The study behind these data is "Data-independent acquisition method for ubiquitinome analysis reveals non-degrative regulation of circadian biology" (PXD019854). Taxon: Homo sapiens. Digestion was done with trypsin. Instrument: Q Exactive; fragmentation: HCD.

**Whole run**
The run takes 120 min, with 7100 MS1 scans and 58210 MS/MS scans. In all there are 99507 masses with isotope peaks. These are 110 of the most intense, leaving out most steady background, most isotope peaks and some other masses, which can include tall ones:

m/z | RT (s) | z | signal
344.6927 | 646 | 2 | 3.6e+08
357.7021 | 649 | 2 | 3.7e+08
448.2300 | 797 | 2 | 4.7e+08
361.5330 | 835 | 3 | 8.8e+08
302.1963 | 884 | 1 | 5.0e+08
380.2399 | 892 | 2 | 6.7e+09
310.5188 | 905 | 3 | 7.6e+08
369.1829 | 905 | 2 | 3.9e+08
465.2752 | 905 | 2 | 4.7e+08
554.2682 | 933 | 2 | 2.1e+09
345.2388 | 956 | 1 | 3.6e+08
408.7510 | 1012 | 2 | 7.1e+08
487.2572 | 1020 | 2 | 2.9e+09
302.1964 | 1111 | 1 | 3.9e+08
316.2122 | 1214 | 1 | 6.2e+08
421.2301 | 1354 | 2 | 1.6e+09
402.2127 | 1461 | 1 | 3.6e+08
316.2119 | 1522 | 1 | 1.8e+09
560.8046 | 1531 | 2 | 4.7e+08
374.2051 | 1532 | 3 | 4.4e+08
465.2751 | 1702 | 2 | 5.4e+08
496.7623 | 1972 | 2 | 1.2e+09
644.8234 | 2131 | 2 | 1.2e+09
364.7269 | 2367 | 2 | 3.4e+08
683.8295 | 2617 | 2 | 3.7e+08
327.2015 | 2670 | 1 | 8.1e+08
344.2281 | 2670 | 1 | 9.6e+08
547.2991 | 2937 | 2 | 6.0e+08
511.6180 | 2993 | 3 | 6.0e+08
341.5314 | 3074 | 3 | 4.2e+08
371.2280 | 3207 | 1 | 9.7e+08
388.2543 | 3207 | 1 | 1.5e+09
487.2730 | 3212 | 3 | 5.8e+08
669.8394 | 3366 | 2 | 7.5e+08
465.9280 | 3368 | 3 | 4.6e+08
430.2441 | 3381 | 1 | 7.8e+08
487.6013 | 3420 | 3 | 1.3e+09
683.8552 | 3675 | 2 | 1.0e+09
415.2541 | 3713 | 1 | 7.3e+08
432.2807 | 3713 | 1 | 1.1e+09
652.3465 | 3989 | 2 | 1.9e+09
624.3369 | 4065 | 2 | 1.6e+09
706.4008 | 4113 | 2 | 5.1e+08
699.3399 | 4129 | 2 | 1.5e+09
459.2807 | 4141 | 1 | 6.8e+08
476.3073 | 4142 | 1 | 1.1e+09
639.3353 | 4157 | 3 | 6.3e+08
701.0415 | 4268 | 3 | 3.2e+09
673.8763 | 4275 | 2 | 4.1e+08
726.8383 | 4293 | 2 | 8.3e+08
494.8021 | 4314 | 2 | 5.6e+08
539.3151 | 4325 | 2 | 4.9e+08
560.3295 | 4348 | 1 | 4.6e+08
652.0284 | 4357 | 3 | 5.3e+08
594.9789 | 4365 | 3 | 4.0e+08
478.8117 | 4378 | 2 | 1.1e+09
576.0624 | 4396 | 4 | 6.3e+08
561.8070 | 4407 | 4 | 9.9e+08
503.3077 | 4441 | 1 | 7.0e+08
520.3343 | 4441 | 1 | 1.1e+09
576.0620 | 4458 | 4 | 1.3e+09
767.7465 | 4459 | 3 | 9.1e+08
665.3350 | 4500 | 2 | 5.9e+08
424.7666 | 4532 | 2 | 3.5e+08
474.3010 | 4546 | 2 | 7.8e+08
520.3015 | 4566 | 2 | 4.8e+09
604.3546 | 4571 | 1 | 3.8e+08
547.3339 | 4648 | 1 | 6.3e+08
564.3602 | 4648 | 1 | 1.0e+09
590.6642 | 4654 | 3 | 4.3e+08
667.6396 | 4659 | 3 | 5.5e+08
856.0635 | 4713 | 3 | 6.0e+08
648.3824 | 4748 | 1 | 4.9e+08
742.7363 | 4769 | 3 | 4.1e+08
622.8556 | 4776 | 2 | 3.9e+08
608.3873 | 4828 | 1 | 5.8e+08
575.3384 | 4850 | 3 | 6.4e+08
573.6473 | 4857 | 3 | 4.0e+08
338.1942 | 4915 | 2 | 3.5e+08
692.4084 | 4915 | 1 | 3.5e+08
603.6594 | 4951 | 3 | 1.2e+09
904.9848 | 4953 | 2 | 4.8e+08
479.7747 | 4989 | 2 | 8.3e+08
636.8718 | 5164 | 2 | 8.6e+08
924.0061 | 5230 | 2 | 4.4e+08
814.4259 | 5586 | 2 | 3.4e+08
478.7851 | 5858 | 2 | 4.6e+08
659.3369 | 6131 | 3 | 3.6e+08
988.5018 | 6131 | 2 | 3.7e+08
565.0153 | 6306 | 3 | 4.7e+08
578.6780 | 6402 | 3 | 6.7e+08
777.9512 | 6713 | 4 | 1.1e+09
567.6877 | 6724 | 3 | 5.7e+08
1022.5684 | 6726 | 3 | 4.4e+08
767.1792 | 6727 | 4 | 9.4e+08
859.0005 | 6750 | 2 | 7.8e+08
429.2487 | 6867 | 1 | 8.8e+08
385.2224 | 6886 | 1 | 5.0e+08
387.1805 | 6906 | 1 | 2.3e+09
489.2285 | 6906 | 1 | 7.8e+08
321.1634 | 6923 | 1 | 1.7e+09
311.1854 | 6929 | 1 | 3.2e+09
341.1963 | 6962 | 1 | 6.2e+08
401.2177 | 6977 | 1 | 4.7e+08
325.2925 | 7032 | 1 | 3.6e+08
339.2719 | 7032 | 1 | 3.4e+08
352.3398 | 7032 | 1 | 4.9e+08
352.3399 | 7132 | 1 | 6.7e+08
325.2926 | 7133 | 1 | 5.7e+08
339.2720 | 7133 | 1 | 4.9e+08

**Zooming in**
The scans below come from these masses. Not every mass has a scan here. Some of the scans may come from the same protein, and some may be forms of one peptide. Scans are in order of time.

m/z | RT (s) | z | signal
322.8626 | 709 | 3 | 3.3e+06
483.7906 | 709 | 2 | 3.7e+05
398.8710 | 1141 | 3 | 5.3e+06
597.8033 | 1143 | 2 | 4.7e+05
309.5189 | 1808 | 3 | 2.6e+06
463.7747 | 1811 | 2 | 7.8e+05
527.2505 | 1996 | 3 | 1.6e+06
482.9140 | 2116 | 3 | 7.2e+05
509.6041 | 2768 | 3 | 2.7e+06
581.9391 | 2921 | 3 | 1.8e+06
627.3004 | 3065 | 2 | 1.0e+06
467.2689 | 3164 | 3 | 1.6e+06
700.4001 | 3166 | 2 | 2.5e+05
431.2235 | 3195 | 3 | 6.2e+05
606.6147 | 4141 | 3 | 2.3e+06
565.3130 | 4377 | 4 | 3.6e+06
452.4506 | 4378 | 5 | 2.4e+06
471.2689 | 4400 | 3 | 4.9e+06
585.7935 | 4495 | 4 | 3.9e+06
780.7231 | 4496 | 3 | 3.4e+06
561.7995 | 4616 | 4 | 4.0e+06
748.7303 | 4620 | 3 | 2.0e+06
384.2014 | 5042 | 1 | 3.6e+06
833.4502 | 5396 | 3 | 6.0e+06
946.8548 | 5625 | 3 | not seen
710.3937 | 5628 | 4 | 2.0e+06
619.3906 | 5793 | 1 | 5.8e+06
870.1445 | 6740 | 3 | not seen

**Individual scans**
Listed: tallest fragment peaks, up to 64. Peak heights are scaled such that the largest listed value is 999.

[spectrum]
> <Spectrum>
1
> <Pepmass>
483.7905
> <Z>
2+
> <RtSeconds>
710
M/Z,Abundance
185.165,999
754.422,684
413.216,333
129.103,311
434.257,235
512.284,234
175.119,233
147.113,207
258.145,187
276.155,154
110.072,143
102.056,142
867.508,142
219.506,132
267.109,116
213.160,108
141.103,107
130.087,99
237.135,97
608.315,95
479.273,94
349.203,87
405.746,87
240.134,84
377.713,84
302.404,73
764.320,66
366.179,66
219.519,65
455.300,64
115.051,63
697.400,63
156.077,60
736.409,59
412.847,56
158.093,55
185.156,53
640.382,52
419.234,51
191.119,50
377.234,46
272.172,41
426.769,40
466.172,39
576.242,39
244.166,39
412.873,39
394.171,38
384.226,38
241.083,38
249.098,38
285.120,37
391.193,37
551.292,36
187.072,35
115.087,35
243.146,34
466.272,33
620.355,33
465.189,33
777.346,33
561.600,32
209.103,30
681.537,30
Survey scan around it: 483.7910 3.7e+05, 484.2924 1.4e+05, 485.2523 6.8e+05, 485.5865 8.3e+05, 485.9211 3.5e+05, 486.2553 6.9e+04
Peptide candidates:
#1 VIK[+114.0429]VHEK - 0.99
Fragment annotation:
147.113,y_1
276.155,y_2
413.216,y_3
512.284,y_4
754.422,y_5
377.713,y_5++
867.508,y_6
434.257,y_6++
213.160,b_2
455.300,b_3
129.103,y_1-H2O
130.087,y_1-NH3
258.145,y_2-H2O
736.409,y_5-H2O
185.165,a_2
237.135,VH internal
249.098,HE-H2O internal
267.109,HE internal
366.179,VHE internal
479.273,K[+114.0429]VH internal
608.315,K[+114.0429]VHE internal
102.056,imm E
110.072,imm H

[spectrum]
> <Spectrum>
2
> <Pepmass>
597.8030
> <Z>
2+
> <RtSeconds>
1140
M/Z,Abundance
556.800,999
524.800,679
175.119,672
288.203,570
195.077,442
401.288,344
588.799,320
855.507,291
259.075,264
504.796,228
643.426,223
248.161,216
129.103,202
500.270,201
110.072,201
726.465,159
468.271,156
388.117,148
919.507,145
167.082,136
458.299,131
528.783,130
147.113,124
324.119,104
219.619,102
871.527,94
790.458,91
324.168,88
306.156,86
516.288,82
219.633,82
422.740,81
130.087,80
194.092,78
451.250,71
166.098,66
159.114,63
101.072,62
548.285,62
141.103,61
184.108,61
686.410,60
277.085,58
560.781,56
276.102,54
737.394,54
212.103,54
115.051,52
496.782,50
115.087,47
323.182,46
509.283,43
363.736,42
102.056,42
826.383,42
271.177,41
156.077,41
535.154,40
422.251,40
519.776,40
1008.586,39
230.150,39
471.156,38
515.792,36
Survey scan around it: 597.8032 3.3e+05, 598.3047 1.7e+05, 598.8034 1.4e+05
Peptide candidates:
#1 QM[+15.9949]EM[+15.9949]K[+114.0429]ILR - 0.99
Fragment annotation:
175.119,y_1
288.203,y_2
401.288,y_3
643.426,y_4
790.458,y_5
919.507,y_6
276.102,b_2
271.177,y_2-NH3
726.465,y_5-CH4SO
855.507,y_6-CH4SO
451.250,y_6-H2O++
212.103,b_2-CH4SO
259.075,b_2-NH3
388.117,b_3-NH3
535.154,b_4-NH3
101.072,a_1
588.799,p-H2O++
102.056,imm E

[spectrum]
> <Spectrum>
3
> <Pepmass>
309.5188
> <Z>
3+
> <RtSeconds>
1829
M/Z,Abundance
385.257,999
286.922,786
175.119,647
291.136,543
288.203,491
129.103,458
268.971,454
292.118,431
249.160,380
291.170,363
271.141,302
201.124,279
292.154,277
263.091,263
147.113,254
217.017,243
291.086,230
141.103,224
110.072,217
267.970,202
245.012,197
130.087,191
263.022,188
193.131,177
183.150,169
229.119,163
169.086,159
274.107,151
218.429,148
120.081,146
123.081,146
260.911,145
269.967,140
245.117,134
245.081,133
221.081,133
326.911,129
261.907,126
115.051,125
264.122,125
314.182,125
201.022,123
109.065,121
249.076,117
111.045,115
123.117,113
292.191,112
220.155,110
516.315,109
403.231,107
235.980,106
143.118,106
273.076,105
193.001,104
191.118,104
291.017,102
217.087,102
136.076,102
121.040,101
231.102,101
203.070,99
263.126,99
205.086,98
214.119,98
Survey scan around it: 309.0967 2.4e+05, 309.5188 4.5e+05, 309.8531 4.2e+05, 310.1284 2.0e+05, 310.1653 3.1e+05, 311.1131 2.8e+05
Peptide candidates:
#1 AK[+114.0429]LDPLR - 0.85
#2 something else - 0.15
Fragment annotation:
175.119,y_1
288.203,y_2
385.257,y_3
193.131,y_3++
314.182,b_2

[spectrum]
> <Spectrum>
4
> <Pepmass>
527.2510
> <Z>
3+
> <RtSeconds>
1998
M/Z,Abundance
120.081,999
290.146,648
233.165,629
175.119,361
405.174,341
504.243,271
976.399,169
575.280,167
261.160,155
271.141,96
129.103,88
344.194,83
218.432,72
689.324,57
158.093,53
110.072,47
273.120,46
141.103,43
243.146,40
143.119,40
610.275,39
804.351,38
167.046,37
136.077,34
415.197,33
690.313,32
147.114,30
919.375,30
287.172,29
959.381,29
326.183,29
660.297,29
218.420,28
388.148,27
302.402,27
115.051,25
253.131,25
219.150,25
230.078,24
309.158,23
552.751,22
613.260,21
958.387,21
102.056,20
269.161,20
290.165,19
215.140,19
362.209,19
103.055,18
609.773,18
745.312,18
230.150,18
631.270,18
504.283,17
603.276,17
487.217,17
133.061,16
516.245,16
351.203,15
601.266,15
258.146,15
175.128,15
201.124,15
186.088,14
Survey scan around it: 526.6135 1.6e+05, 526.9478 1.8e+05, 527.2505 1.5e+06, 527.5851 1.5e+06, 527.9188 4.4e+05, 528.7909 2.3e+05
Peptide candidates:
#1 FLTKGDNNE[+57.0215]VDDR - 0.65
#2 FLTK[+57.0215]GDNNEVDDR - 0.25
Localization is not certain.
Fragment annotation under the best match:
175.119,y_1
290.146,y_2
405.174,y_3
504.243,y_4
690.313,y_5
804.351,y_6
609.773,y_10++
660.297,y_11++
261.160,b_2
362.209,b_3
158.093,y_1-NH3
273.120,y_2-NH3
388.148,y_3-NH3
487.217,y_4-NH3
601.266,y_10-NH3++
344.194,b_3-H2O
233.165,a_2
215.140,LT internal
230.078,DN internal
230.150,TK internal
269.161,TKG-H2O internal
287.172,TKG internal
415.197,KGDN internal
120.081,imm F

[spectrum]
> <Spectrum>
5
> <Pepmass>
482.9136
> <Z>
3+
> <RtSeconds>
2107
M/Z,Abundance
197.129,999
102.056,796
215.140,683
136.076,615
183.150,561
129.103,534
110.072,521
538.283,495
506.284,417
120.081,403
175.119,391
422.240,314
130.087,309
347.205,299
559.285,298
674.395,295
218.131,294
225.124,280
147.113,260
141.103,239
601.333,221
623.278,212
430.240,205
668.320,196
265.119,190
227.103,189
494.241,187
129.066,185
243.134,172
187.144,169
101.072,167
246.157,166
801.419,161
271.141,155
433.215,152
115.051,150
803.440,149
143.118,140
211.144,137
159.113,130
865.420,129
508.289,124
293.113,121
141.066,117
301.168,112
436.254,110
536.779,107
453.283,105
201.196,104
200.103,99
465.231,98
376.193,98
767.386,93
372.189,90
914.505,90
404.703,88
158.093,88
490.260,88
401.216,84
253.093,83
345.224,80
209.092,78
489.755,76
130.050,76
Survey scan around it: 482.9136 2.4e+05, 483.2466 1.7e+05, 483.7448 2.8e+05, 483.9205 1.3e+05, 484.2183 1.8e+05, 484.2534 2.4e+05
Peptide candidates:
#1 ELEPLK[+114.0429]EM[+15.9949]TAR - 0.99
Fragment annotation:
175.119,y_1
246.157,y_2
347.205,y_3
494.241,y_4
623.278,y_5
865.420,y_6
433.215,y_6++
489.755,y_7++
538.283,y_8++
243.134,b_2
158.093,y_1-NH3
430.240,y_4-CH4SO
559.285,y_5-CH4SO
801.419,y_6-CH4SO
401.216,y_6-CH4SO++
914.505,y_7-CH4SO
506.284,y_8-CH4SO++
225.124,b_2-H2O
102.056,a_1
215.140,a_2
453.283,PLK[+114.0429] internal
490.260,y_7++ iso1

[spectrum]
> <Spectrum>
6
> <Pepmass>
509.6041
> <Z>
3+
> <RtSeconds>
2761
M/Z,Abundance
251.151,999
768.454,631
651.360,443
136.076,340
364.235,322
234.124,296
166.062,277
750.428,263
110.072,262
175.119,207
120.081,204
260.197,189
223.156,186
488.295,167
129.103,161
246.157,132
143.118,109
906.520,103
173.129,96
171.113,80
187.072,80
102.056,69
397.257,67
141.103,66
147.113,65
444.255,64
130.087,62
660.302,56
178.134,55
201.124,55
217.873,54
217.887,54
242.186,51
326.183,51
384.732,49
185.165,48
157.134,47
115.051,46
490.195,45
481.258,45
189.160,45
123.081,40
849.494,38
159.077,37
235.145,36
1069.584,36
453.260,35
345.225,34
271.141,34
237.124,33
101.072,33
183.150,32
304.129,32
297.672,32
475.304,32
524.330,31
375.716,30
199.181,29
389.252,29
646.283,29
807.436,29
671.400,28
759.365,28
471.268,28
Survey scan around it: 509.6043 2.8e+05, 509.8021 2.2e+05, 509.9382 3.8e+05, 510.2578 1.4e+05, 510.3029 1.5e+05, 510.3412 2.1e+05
Peptide candidates:
#1 IGEGTYGVVYK[+114.0429]AR - 0.99
Fragment annotation:
175.119,y_1
246.157,y_2
488.295,y_3
651.360,y_4
326.183,y_4++
750.428,y_5
375.716,y_5++
849.494,y_6
906.520,y_7
1069.584,y_8
171.113,b_2
471.268,y_3-NH3
660.302,b_7-H2O
759.365,b_8-H2O
143.118,a_2
102.056,imm E
136.076,imm Y

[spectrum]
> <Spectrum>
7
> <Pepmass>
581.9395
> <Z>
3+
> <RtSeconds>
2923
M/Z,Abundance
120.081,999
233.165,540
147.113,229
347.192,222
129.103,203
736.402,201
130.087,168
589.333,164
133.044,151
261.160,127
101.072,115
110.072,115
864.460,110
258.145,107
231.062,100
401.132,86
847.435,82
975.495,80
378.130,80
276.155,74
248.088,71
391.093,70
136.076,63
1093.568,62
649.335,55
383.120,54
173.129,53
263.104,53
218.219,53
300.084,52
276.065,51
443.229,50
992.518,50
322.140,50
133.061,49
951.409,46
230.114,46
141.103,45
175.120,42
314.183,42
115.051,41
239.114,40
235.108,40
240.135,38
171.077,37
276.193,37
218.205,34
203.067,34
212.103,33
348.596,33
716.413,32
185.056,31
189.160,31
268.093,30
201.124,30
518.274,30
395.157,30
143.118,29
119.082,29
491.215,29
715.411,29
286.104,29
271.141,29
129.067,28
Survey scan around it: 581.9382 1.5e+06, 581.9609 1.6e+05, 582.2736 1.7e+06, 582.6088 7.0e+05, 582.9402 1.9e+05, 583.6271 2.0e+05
Peptide candidates:
#1 LFDDC[+57.0215]TQQFK[+114.0429]AEK - 0.99
Fragment annotation:
147.113,y_1
276.155,y_2
347.192,y_3
589.333,y_4
736.402,y_5
864.460,y_6
992.518,y_7
1093.568,y_8
261.160,b_2
491.215,b_4
129.103,y_1-H2O
130.087,y_1-NH3
258.145,y_2-H2O
847.435,y_6-NH3
975.495,y_7-NH3
233.165,a_2
203.067,DD-CO internal
212.103,TQ-H2O internal
230.114,TQ internal
231.062,DD internal
235.108,FD-CO internal
263.104,FD internal
276.065,DC[+57.0215] internal
314.183,K[+114.0429]A internal
378.130,FDD internal
391.093,DDC[+57.0215] internal
443.229,K[+114.0429]AE internal
518.274,QFK[+114.0429] internal
101.072,imm Q
120.081,imm F
133.044,imm C(cam)

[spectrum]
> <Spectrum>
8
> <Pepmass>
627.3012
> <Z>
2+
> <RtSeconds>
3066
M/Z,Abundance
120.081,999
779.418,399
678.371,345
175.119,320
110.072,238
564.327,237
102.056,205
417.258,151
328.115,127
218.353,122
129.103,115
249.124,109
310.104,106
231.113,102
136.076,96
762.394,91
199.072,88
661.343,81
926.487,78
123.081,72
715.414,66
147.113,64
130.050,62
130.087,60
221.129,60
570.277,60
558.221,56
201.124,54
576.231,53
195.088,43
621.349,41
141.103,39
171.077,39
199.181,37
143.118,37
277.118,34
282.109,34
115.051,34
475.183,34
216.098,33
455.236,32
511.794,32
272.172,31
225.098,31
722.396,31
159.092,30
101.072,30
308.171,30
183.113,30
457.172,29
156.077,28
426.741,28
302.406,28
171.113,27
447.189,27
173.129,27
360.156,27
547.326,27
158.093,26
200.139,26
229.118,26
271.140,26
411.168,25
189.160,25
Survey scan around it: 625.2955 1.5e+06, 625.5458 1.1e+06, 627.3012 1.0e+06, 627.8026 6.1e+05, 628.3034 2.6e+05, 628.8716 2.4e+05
Peptide candidates:
#1 [-17.0265]-QSEFTNFK[+114.0429]R - 0.99
Fragment annotation:
175.119,y_1
417.258,y_2
564.327,y_3
678.371,y_4
779.418,y_5
926.487,y_6
199.072,b_2
328.115,b_3
475.183,b_4
576.231,b_5
158.093,y_1-NH3
661.343,y_4-NH3
762.394,y_5-NH3
455.236,y_6-NH3++
310.104,b_3-H2O
457.172,b_4-H2O
558.221,b_5-H2O
171.077,a_2
447.189,a_4
216.098,TN internal
221.129,FT-CO internal
231.113,FT-H2O internal
249.124,FT internal
277.118,EF internal
101.072,imm Q
102.056,imm E
120.081,imm F

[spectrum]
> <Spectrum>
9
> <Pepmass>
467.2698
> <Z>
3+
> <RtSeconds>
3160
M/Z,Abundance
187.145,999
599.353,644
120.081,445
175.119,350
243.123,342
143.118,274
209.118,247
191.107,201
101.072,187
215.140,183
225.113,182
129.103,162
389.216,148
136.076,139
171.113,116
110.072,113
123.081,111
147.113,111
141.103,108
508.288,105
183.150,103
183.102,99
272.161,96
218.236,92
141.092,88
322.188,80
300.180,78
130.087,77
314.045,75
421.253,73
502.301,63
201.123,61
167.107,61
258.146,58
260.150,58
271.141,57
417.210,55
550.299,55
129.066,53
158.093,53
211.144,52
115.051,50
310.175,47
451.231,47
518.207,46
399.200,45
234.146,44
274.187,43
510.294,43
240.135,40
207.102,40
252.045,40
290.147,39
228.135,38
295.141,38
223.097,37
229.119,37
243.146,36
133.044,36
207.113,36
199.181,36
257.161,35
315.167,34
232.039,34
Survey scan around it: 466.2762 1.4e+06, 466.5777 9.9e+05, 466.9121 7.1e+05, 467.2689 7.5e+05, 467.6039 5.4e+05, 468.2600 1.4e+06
Peptide candidates:
#1 TLGLSSK[+114.0429]PIVDR - 0.99
Fragment annotation:
175.119,y_1
290.147,y_2
389.216,y_3
502.301,y_4
599.353,y_5
300.180,y_5++
421.253,y_6++
215.140,b_2
272.161,b_3
158.093,y_1-NH3
187.145,a_2
240.135,GLS-H2O internal
258.146,GLS internal
399.200,SSK[+114.0429]-H2O internal
417.210,SSK[+114.0429] internal

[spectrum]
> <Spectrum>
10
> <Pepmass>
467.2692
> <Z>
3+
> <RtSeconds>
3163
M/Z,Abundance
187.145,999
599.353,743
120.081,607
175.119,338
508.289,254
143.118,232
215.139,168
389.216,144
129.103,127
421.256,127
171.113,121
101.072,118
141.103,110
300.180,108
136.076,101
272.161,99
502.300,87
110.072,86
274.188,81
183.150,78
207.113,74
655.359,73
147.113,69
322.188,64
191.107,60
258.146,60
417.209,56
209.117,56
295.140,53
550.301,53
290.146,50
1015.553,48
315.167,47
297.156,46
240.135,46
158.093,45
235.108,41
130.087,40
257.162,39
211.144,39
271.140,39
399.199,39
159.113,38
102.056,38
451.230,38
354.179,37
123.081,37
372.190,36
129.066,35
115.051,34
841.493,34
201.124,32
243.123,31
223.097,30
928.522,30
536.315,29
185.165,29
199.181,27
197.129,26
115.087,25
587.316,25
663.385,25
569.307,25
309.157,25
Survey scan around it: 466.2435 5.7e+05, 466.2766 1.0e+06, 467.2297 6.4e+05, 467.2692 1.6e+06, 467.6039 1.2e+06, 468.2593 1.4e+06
The same precursor as scan 9 and at about the same time. Shared peaks include scan 9's b_2, b_3, y_1, y_2, y_3, y_4, y_5 and y_5++.
Peptide candidates:
#1 TLGLSSK[+114.0429]PIVDR - 0.99
Fragment annotation:
175.119,y_1
290.146,y_2
389.216,y_3
502.300,y_4
599.353,y_5
300.180,y_5++
841.493,y_6
928.522,y_7
1015.553,y_8
215.139,b_2
272.161,b_3
158.093,y_1-NH3
372.190,y_3-NH3
197.129,b_2-H2O
187.145,a_2
143.118,LG-CO internal
171.113,LG internal
183.150,PI-CO internal
201.124,LS internal
211.144,PI internal
240.135,GLS-H2O internal
258.146,GLS internal
399.199,SSK[+114.0429]-H2O internal
417.209,SSK[+114.0429] internal

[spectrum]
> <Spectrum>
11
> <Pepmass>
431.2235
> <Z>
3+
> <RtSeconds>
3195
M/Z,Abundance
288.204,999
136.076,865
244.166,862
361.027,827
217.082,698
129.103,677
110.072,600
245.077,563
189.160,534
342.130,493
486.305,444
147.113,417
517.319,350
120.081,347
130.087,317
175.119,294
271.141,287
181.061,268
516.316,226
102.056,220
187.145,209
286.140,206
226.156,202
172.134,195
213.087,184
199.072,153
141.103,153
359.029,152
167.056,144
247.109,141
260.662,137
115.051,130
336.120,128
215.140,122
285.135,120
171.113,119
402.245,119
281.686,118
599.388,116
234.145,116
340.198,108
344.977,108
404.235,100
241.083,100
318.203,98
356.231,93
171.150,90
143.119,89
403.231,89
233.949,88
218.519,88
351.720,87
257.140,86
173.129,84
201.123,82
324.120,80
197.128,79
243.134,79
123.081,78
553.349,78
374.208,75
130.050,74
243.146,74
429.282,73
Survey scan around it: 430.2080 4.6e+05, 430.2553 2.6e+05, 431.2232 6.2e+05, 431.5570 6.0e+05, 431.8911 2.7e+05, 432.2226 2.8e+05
Peptide candidates:
#1 DELGDYLK[+114.0429]PK - 0.99
Fragment annotation:
147.113,y_1
244.166,y_2
486.305,y_3
599.388,y_4
245.077,b_2
129.103,y_1-H2O
130.087,y_1-NH3
226.156,y_2-H2O
217.082,a_2
286.140,LGD internal
336.120,GDY internal
102.056,imm E
136.076,imm Y

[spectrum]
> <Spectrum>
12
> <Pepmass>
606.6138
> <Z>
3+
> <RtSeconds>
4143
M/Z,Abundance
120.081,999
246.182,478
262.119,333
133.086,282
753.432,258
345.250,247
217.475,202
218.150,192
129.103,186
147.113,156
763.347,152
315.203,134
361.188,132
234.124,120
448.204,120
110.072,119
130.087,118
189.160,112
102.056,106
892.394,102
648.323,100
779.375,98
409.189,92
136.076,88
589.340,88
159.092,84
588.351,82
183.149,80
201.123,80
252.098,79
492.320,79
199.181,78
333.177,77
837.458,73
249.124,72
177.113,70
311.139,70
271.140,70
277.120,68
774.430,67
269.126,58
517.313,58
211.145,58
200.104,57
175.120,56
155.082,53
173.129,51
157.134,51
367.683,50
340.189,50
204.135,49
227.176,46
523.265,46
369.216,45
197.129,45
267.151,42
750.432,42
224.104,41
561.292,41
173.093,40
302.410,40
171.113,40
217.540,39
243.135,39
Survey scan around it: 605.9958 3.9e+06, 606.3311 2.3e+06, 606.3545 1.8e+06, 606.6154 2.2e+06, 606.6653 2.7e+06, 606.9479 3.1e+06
Peptide candidates:
#1 M[+15.9949]K[+114.0429]ELFFEDSIDDAK - 0.99
Fragment annotation:
147.113,y_1
218.150,y_2
333.177,y_3
448.204,y_4
561.292,y_5
648.323,y_6
763.347,y_7
892.394,y_8
779.375,b_5
129.103,y_1-H2O
130.087,y_1-NH3
201.123,y_2-NH3
102.056,imm E
120.081,imm F

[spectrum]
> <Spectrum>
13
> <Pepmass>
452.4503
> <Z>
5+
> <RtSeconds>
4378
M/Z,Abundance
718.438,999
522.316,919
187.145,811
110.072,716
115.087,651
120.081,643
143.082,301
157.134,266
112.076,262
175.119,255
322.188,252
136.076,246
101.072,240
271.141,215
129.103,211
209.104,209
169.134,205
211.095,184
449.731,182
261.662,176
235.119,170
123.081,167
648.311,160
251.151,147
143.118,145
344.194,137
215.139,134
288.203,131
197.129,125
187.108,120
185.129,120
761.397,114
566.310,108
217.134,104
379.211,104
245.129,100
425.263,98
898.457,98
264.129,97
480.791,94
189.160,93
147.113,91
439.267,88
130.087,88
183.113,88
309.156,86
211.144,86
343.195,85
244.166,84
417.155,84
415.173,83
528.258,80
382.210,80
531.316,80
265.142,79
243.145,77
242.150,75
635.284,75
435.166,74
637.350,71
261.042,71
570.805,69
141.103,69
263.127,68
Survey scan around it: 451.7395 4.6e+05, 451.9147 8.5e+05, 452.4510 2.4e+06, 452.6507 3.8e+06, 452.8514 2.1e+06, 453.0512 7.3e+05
Peptide candidates:
#1 AALAHPFFQDVTK[+114.0429]PVPHLR - 0.90
Fragment annotation:
175.119,y_1
288.203,y_2
425.263,y_3
522.316,y_4
261.662,y_4++
718.438,y_6
480.791,y_7++
531.316,y_8++
143.082,b_2
115.087,a_2
157.134,AL-CO internal
169.134,PV-CO internal
185.129,AL internal
197.129,PV internal
209.104,AH internal
217.134,PF-CO internal
235.119,HP internal
245.129,PF internal
251.151,HL internal
322.188,LAH internal
344.194,TK[+114.0429] internal
439.267,K[+114.0429]PV internal
635.284,PFFQD internal
101.072,imm Q
110.072,imm H
120.081,imm F

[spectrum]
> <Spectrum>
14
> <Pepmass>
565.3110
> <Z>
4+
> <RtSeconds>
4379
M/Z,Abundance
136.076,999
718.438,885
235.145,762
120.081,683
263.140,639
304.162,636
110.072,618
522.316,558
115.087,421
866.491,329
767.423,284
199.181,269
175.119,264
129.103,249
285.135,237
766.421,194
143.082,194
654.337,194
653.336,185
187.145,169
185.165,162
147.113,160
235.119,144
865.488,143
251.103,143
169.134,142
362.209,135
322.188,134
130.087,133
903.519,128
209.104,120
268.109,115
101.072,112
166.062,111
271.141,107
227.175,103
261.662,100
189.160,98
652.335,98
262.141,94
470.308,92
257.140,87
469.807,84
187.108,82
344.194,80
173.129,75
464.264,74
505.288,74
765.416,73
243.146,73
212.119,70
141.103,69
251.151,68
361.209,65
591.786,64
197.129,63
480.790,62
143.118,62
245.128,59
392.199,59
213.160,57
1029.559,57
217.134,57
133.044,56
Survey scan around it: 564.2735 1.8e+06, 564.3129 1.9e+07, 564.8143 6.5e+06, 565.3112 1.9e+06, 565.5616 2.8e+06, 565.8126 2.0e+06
Same neutral mass as scan 13, at another charge and at about the same time. Shared peaks include that scan's b_2, y_1, y_4, y_4++, y_6 and y_7++.
Peptide candidates:
#1 AALAHPFFQDVTK[+114.0429]PVPHLR - 0.90
Fragment annotation:
175.119,y_1
522.316,y_4
261.662,y_4++
718.438,y_6
480.790,y_7++
143.082,b_2
464.264,b_5
505.288,y_4-NH3
115.087,a_2
322.188,LAH internal
392.199,PFF internal
101.072,imm Q
110.072,imm H
120.081,imm F

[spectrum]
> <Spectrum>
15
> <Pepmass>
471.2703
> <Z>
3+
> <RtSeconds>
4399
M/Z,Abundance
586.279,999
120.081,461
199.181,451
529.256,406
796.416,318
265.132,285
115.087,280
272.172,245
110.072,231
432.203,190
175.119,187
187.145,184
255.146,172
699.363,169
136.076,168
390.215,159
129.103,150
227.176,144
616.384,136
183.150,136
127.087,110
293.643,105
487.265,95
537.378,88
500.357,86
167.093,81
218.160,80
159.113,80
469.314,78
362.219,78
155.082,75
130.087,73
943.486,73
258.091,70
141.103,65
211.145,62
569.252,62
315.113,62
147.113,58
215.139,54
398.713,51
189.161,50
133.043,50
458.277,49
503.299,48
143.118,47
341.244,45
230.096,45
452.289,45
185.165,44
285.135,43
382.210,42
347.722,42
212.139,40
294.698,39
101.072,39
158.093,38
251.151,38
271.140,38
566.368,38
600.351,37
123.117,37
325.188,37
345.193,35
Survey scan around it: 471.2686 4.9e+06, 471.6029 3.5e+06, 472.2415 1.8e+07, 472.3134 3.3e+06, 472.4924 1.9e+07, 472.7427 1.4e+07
Peptide candidates:
#1 LLK[+114.0429]FPLGPC[+57.0215]PR - 0.99
Fragment annotation:
175.119,y_1
272.172,y_2
432.203,y_3
529.256,y_4
265.132,y_4++
586.279,y_5
293.643,y_5++
699.363,y_6
796.416,y_7
398.713,y_7++
943.486,y_8
227.176,b_2
469.314,b_3
616.384,b_4
158.093,y_1-NH3
255.146,y_2-NH3
569.252,y_5-NH3
452.289,b_3-NH3
199.181,a_2
127.087,GP-CO internal
155.082,GP internal
183.150,PL-CO internal
211.145,PL internal
230.096,PC[+57.0215]-CO internal
258.091,PC[+57.0215] internal
315.113,GPC[+57.0215] internal
362.219,K[+114.0429]F-CO internal
390.215,K[+114.0429]F internal
487.265,K[+114.0429]FP internal
503.299,LK[+114.0429]F internal
600.351,LK[+114.0429]FP internal
120.081,imm F
133.043,imm C(cam)

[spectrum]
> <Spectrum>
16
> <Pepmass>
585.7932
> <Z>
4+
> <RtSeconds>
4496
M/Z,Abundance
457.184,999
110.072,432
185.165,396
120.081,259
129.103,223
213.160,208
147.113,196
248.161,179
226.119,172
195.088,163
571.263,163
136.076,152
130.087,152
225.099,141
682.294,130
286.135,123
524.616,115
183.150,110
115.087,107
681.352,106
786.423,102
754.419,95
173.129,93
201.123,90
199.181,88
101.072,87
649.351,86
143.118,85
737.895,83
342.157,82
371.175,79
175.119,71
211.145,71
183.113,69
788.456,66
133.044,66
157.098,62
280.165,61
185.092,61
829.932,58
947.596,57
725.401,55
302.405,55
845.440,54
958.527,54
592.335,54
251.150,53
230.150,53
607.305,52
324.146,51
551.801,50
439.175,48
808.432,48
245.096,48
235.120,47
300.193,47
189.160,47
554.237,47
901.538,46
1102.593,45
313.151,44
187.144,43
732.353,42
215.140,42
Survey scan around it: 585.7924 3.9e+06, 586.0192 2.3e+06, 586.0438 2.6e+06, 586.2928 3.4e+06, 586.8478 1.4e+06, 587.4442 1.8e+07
Peptide candidates:
#1 HGFDPQSPLC[+57.0215]VHIM[+15.9949]LSGTVTK - 0.99
Fragment annotation:
147.113,y_1
248.161,y_2
592.335,y_6
1102.593,y_10
551.801,y_10++
681.352,y_12++
737.895,y_13++
786.423,y_14++
524.616,y_14+++
829.932,y_15++
195.088,b_2
342.157,b_3
457.184,b_4
554.237,b_5
682.294,b_6
129.103,y_1-H2O
130.087,y_1-NH3
230.150,y_2-H2O
788.456,y_8-CH4SO
901.538,y_9-CH4SO
649.351,y_12-CH4SO++
754.419,y_14-CH4SO++
324.146,b_3-H2O
439.175,b_4-H2O
157.098,SP-CO internal
173.129,LS-CO internal
183.113,LS-H2O internal
183.150,PL-CO internal
185.092,SP internal
201.123,LS internal
211.145,PL internal
226.119,PQ internal
251.150,HI internal
313.151,PQS internal
371.175,PLC[+57.0215] internal
607.305,PLC[+57.0215]VH internal
101.072,imm Q
110.072,imm H
120.081,imm F
133.044,imm C(cam)

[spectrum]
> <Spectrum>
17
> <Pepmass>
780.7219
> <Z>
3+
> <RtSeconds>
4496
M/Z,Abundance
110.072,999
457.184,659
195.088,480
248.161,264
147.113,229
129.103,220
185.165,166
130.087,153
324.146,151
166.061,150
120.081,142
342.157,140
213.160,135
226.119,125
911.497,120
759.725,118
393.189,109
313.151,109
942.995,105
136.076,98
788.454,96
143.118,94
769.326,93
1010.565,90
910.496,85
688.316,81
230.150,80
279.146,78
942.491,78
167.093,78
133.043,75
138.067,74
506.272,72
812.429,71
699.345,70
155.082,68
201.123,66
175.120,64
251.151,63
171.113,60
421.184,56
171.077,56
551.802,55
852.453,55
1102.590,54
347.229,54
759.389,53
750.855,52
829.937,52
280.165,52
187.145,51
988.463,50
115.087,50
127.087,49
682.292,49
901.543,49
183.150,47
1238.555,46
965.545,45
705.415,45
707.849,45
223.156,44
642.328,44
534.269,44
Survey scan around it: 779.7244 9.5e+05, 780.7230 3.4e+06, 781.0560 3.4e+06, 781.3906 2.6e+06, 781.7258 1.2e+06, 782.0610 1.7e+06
The same neutral mass as scan 16, in a different charge state and at about the same time. Shared peaks include that scan's b_3, b_4, b_6, y_1, y_2, y_10, y_10++ and y_15++.
Peptide candidates:
#1 HGFDPQSPLC[+57.0215]VHIM[+15.9949]LSGTVTK - 0.99
Fragment annotation:
147.113,y_1
248.161,y_2
347.229,y_3
705.415,y_7
852.453,y_8
965.545,y_9
1102.590,y_10
551.802,y_10++
829.937,y_15++
942.491,y_17++
195.088,b_2
342.157,b_3
457.184,b_4
682.292,b_6
769.326,b_7
1238.555,b_11
688.316,b_12++
129.103,y_1-H2O
130.087,y_1-NH3
230.150,y_2-H2O
788.454,y_8-CH4SO
901.543,y_9-CH4SO
910.496,y_17-CH4SO++
324.146,b_3-H2O
988.463,b_18-H2O++
167.093,a_2
759.389,p-CH4SO+++
201.123,LS internal
223.156,HI-CO internal
226.119,PQ internal
251.151,HI internal
313.151,PQS internal
110.072,imm H
120.081,imm F
133.043,imm C(cam)
759.725,p-CH4SO+++ iso1
942.995,y_17++ iso1

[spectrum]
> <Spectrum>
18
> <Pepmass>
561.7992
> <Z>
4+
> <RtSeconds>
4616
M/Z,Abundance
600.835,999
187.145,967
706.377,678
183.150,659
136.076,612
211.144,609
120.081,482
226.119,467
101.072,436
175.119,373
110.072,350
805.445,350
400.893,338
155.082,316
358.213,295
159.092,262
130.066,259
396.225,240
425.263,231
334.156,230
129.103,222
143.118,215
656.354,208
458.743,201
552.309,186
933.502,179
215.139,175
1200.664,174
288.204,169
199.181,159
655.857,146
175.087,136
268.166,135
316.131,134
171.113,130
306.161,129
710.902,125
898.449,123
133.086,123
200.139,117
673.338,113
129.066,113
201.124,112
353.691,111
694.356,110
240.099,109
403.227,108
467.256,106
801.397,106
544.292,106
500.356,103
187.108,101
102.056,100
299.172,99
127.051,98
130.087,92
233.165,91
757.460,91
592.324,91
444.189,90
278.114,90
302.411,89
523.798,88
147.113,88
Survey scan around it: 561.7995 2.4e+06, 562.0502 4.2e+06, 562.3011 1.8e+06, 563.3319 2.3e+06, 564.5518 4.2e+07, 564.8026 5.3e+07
Peptide candidates:
#1 GSVPLFWEQPGLQVGSHHLR - 0.90
Fragment annotation:
175.119,y_1
288.204,y_2
425.263,y_3
706.377,y_6
353.691,y_6++
805.445,y_7
403.227,y_7++
933.502,y_8
467.256,y_8++
523.798,y_9++
552.309,y_10++
1200.664,y_11
600.835,y_11++
400.893,y_11+++
458.743,y_8-NH3++
592.324,y_11-NH3++
655.857,y_12-H2O++
656.354,y_12-NH3++
127.051,b_2-H2O
226.119,b_3-H2O
898.449,b_8-H2O
143.118,GL-CO internal
155.082,PG internal
171.113,GL internal
183.150,PL-CO internal
187.108,SV internal
211.144,PL internal
268.166,PGL internal
299.172,GLQ internal
306.161,FW-CO internal
316.131,WE internal
334.156,FW internal
358.213,PLF internal
396.225,QPGL internal
444.189,WEQ internal
544.292,PLFW internal
673.338,PLFWE internal
801.397,PLFWEQ internal
101.072,imm Q
102.056,imm E
110.072,imm H
120.081,imm F
159.092,imm W

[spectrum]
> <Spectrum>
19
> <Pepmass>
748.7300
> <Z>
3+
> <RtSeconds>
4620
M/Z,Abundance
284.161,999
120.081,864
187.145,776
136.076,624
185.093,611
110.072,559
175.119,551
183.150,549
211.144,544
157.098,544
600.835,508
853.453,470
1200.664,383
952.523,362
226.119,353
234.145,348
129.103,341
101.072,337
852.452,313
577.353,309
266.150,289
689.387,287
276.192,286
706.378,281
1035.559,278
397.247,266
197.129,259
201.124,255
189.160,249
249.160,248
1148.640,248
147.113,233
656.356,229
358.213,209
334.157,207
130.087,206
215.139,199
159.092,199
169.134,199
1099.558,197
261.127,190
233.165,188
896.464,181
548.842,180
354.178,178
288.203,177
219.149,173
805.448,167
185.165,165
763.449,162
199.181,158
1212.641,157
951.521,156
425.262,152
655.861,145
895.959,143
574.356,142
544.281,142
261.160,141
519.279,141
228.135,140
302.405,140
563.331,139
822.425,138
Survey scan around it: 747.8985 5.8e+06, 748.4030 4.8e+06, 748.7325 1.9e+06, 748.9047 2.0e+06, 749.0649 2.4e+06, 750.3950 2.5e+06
Same neutral mass as scan 18, at another charge and at about the same time. The peaks in common include that scan's y_1, y_2, y_3, y_6, y_7, y_11 and y_11++.
Peptide candidates:
#1 GSVPLFWEQPGLQVGSHHLR - 0.90
Fragment annotation:
175.119,y_1
288.203,y_2
425.262,y_3
706.378,y_6
805.448,y_7
1200.664,y_11
600.835,y_11++
822.425,y_14++
895.959,y_15++
655.861,y_12-H2O++
656.356,y_12-NH3++
226.119,b_3-H2O
266.150,SVP-H2O internal
284.161,SVP internal
358.213,PLF internal
397.247,SVPL internal
101.072,imm Q
110.072,imm H
120.081,imm F
159.092,imm W
896.464,y_15++ iso1

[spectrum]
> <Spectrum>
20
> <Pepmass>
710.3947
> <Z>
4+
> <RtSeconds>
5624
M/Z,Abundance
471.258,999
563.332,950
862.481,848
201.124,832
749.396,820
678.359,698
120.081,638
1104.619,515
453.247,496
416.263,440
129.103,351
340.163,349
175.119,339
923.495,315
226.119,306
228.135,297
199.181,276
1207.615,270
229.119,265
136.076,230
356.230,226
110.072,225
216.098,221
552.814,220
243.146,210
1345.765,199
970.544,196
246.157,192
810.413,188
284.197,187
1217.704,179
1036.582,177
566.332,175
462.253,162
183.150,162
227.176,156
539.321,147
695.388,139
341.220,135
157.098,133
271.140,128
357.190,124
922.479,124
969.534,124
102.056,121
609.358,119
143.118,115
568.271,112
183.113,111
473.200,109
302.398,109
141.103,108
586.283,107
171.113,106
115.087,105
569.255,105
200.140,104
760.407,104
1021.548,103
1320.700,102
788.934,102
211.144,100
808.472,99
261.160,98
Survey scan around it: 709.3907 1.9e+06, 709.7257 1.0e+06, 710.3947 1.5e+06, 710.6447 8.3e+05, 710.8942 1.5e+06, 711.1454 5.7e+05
Peptide candidates:
#1 DLK[+114.0429]PQNLLINTEGAIK[+114.0429]LADFGLAR - 0.90
Fragment annotation:
175.119,y_1
246.157,y_2
416.263,y_4
563.332,y_5
678.359,y_6
749.396,y_7
862.481,y_8
1104.619,y_9
552.814,y_9++
1217.704,y_10
609.358,y_10++
1345.765,y_12
229.119,b_2
471.258,b_3
810.413,b_6
923.495,b_7
462.253,b_7++
1036.582,b_8
453.247,b_3-H2O
566.332,b_9-H2O++
201.124,a_2
143.118,GL-CO internal
171.113,GL internal
199.181,LL-CO internal
200.140,NL-CO internal
216.098,NT internal
226.119,PQ internal
227.176,LL internal
228.135,NL internal
340.163,PQN internal
341.220,NLL internal
356.230,LK[+114.0429] internal
102.056,imm E
120.081,imm F

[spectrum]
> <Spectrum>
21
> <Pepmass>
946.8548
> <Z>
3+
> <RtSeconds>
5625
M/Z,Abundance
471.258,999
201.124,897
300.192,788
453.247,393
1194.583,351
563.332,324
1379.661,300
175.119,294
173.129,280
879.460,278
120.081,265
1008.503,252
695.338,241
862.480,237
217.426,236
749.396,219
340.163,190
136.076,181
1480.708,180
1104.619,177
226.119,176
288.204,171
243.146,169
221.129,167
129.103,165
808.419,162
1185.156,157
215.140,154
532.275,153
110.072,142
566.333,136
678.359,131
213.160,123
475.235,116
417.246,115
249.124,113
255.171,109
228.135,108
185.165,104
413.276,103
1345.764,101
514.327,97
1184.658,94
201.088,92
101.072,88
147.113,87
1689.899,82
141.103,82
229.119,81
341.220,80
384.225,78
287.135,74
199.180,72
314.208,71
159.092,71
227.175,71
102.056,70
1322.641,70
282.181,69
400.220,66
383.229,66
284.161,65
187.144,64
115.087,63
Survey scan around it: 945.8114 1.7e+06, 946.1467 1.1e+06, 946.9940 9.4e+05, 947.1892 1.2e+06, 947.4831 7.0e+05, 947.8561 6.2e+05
Peptide candidates:
#1 DLK[+114.0429]PQNLLINTEGAIK[+114.0429]LADFGLAR - 0.40
#2 something else - 0.60
Fragment annotation:
175.119,y_1
563.332,y_5
678.359,y_6
749.396,y_7
862.480,y_8
1104.619,y_9
1345.764,y_12
1689.899,y_15
1184.658,y_21++
229.119,b_2
471.258,b_3
453.247,b_3-H2O
566.333,b_9-H2O++
201.124,a_2
340.163,PQN internal
341.220,NLL internal
101.072,imm Q
102.056,imm E
120.081,imm F
1185.156,y_21++ iso1

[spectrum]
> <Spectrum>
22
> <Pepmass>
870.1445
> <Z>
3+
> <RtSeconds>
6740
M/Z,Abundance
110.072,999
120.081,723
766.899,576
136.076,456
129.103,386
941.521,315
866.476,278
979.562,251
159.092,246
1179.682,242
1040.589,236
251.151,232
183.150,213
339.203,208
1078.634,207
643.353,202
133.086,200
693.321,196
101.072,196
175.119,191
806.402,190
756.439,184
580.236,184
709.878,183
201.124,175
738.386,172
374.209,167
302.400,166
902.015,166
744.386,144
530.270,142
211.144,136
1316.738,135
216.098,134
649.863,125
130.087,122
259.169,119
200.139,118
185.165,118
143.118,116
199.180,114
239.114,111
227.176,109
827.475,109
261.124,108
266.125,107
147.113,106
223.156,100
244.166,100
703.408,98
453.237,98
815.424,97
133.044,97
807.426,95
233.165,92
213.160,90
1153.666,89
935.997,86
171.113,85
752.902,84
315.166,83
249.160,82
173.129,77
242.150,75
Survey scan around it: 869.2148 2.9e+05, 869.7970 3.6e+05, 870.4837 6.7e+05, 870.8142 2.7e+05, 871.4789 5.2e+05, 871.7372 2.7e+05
Peptide candidates: no reliable match

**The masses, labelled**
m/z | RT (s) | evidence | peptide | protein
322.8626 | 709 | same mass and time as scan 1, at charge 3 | VIK[+114.0429]VHEK | SEC11C
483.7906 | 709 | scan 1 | VIK[+114.0429]VHEK | SEC11C
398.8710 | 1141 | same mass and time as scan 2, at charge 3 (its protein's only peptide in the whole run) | QM[+15.9949]EM[+15.9949]K[+114.0429]ILR | CCNB1 (rests on one peptide)
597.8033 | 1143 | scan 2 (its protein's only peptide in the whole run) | QM[+15.9949]EM[+15.9949]K[+114.0429]ILR | CCNB1 (rests on one peptide)
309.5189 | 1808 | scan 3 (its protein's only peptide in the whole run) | AK[+114.0429]LDPLR | GPN2 (rests on one peptide)
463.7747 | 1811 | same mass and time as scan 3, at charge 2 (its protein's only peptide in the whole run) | AK[+114.0429]LDPLR | GPN2 (rests on one peptide)
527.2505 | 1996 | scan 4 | FLTKGDNNE[+57.0215]VDDR (site uncertain) | SEC11C
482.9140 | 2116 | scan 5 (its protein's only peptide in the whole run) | ELEPLK[+114.0429]EM[+15.9949]TAR | MOB3A (rests on one peptide)
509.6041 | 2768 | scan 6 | IGEGTYGVVYK[+114.0429]AR | CDK2
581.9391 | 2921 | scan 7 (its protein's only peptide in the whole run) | LFDDC[+57.0215]TQQFK[+114.0429]AEK | PPP2R5C (rests on one peptide)
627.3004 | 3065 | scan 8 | [-17.0265]-QSEFTNFK[+114.0429]R | SYNJ2
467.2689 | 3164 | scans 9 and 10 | TLGLSSK[+114.0429]PIVDR | SYNJ2
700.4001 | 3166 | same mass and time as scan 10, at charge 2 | TLGLSSK[+114.0429]PIVDR | SYNJ2
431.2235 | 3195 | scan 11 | DELGDYLK[+114.0429]PK | MRPL46
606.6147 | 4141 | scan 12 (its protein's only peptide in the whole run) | M[+15.9949]K[+114.0429]ELFFEDSIDDAK | CNOT8 (rests on one peptide)
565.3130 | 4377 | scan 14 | AALAHPFFQDVTK[+114.0429]PVPHLR | CDK2
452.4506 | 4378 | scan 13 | AALAHPFFQDVTK[+114.0429]PVPHLR | CDK2
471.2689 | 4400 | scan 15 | LLK[+114.0429]FPLGPC[+57.0215]PR | ACP2
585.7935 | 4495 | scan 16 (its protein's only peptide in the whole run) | HGFDPQSPLC[+57.0215]VHIM[+15.9949]LSGTVTK | CREG1 (rests on one peptide)
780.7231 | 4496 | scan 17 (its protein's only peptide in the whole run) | HGFDPQSPLC[+57.0215]VHIM[+15.9949]LSGTVTK | CREG1 (rests on one peptide)
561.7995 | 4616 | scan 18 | GSVPLFWEQPGLQVGSHHLR | SYNJ2
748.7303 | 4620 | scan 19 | GSVPLFWEQPGLQVGSHHLR | SYNJ2
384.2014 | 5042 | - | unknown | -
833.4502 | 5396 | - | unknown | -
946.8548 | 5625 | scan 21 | DLK[+114.0429]PQNLLINTEGAIK[+114.0429]LADFGLAR (only a guess) | CDK2, if the peptide is right
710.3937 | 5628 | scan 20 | DLK[+114.0429]PQNLLINTEGAIK[+114.0429]LADFGLAR | CDK2
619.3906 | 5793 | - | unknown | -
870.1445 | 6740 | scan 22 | unknown | -

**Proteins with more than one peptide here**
- Scans 1 and 4: 2 peptides of Signal peptidase complex catalytic subunit SEC11C (SEC11C, Q9BY50). These scans cover residues 110-116 and 123-135 of its 192 residues.
- Scans 6, 13, 14 and 20: 3 peptides of Cyclin-dependent kinase 2 (CDK2, P24941). These scans cover residues 10-22, 127-150 and 279-297 of its 298 residues. Scan 21 may belong here too.
- Scans 8, 9, 10, 18 and 19: 3 peptides of Synaptojanin-2 (SYNJ2, O15056). These scans cover residues 253-272, 411-422 and 521-529 of its 1496 residues.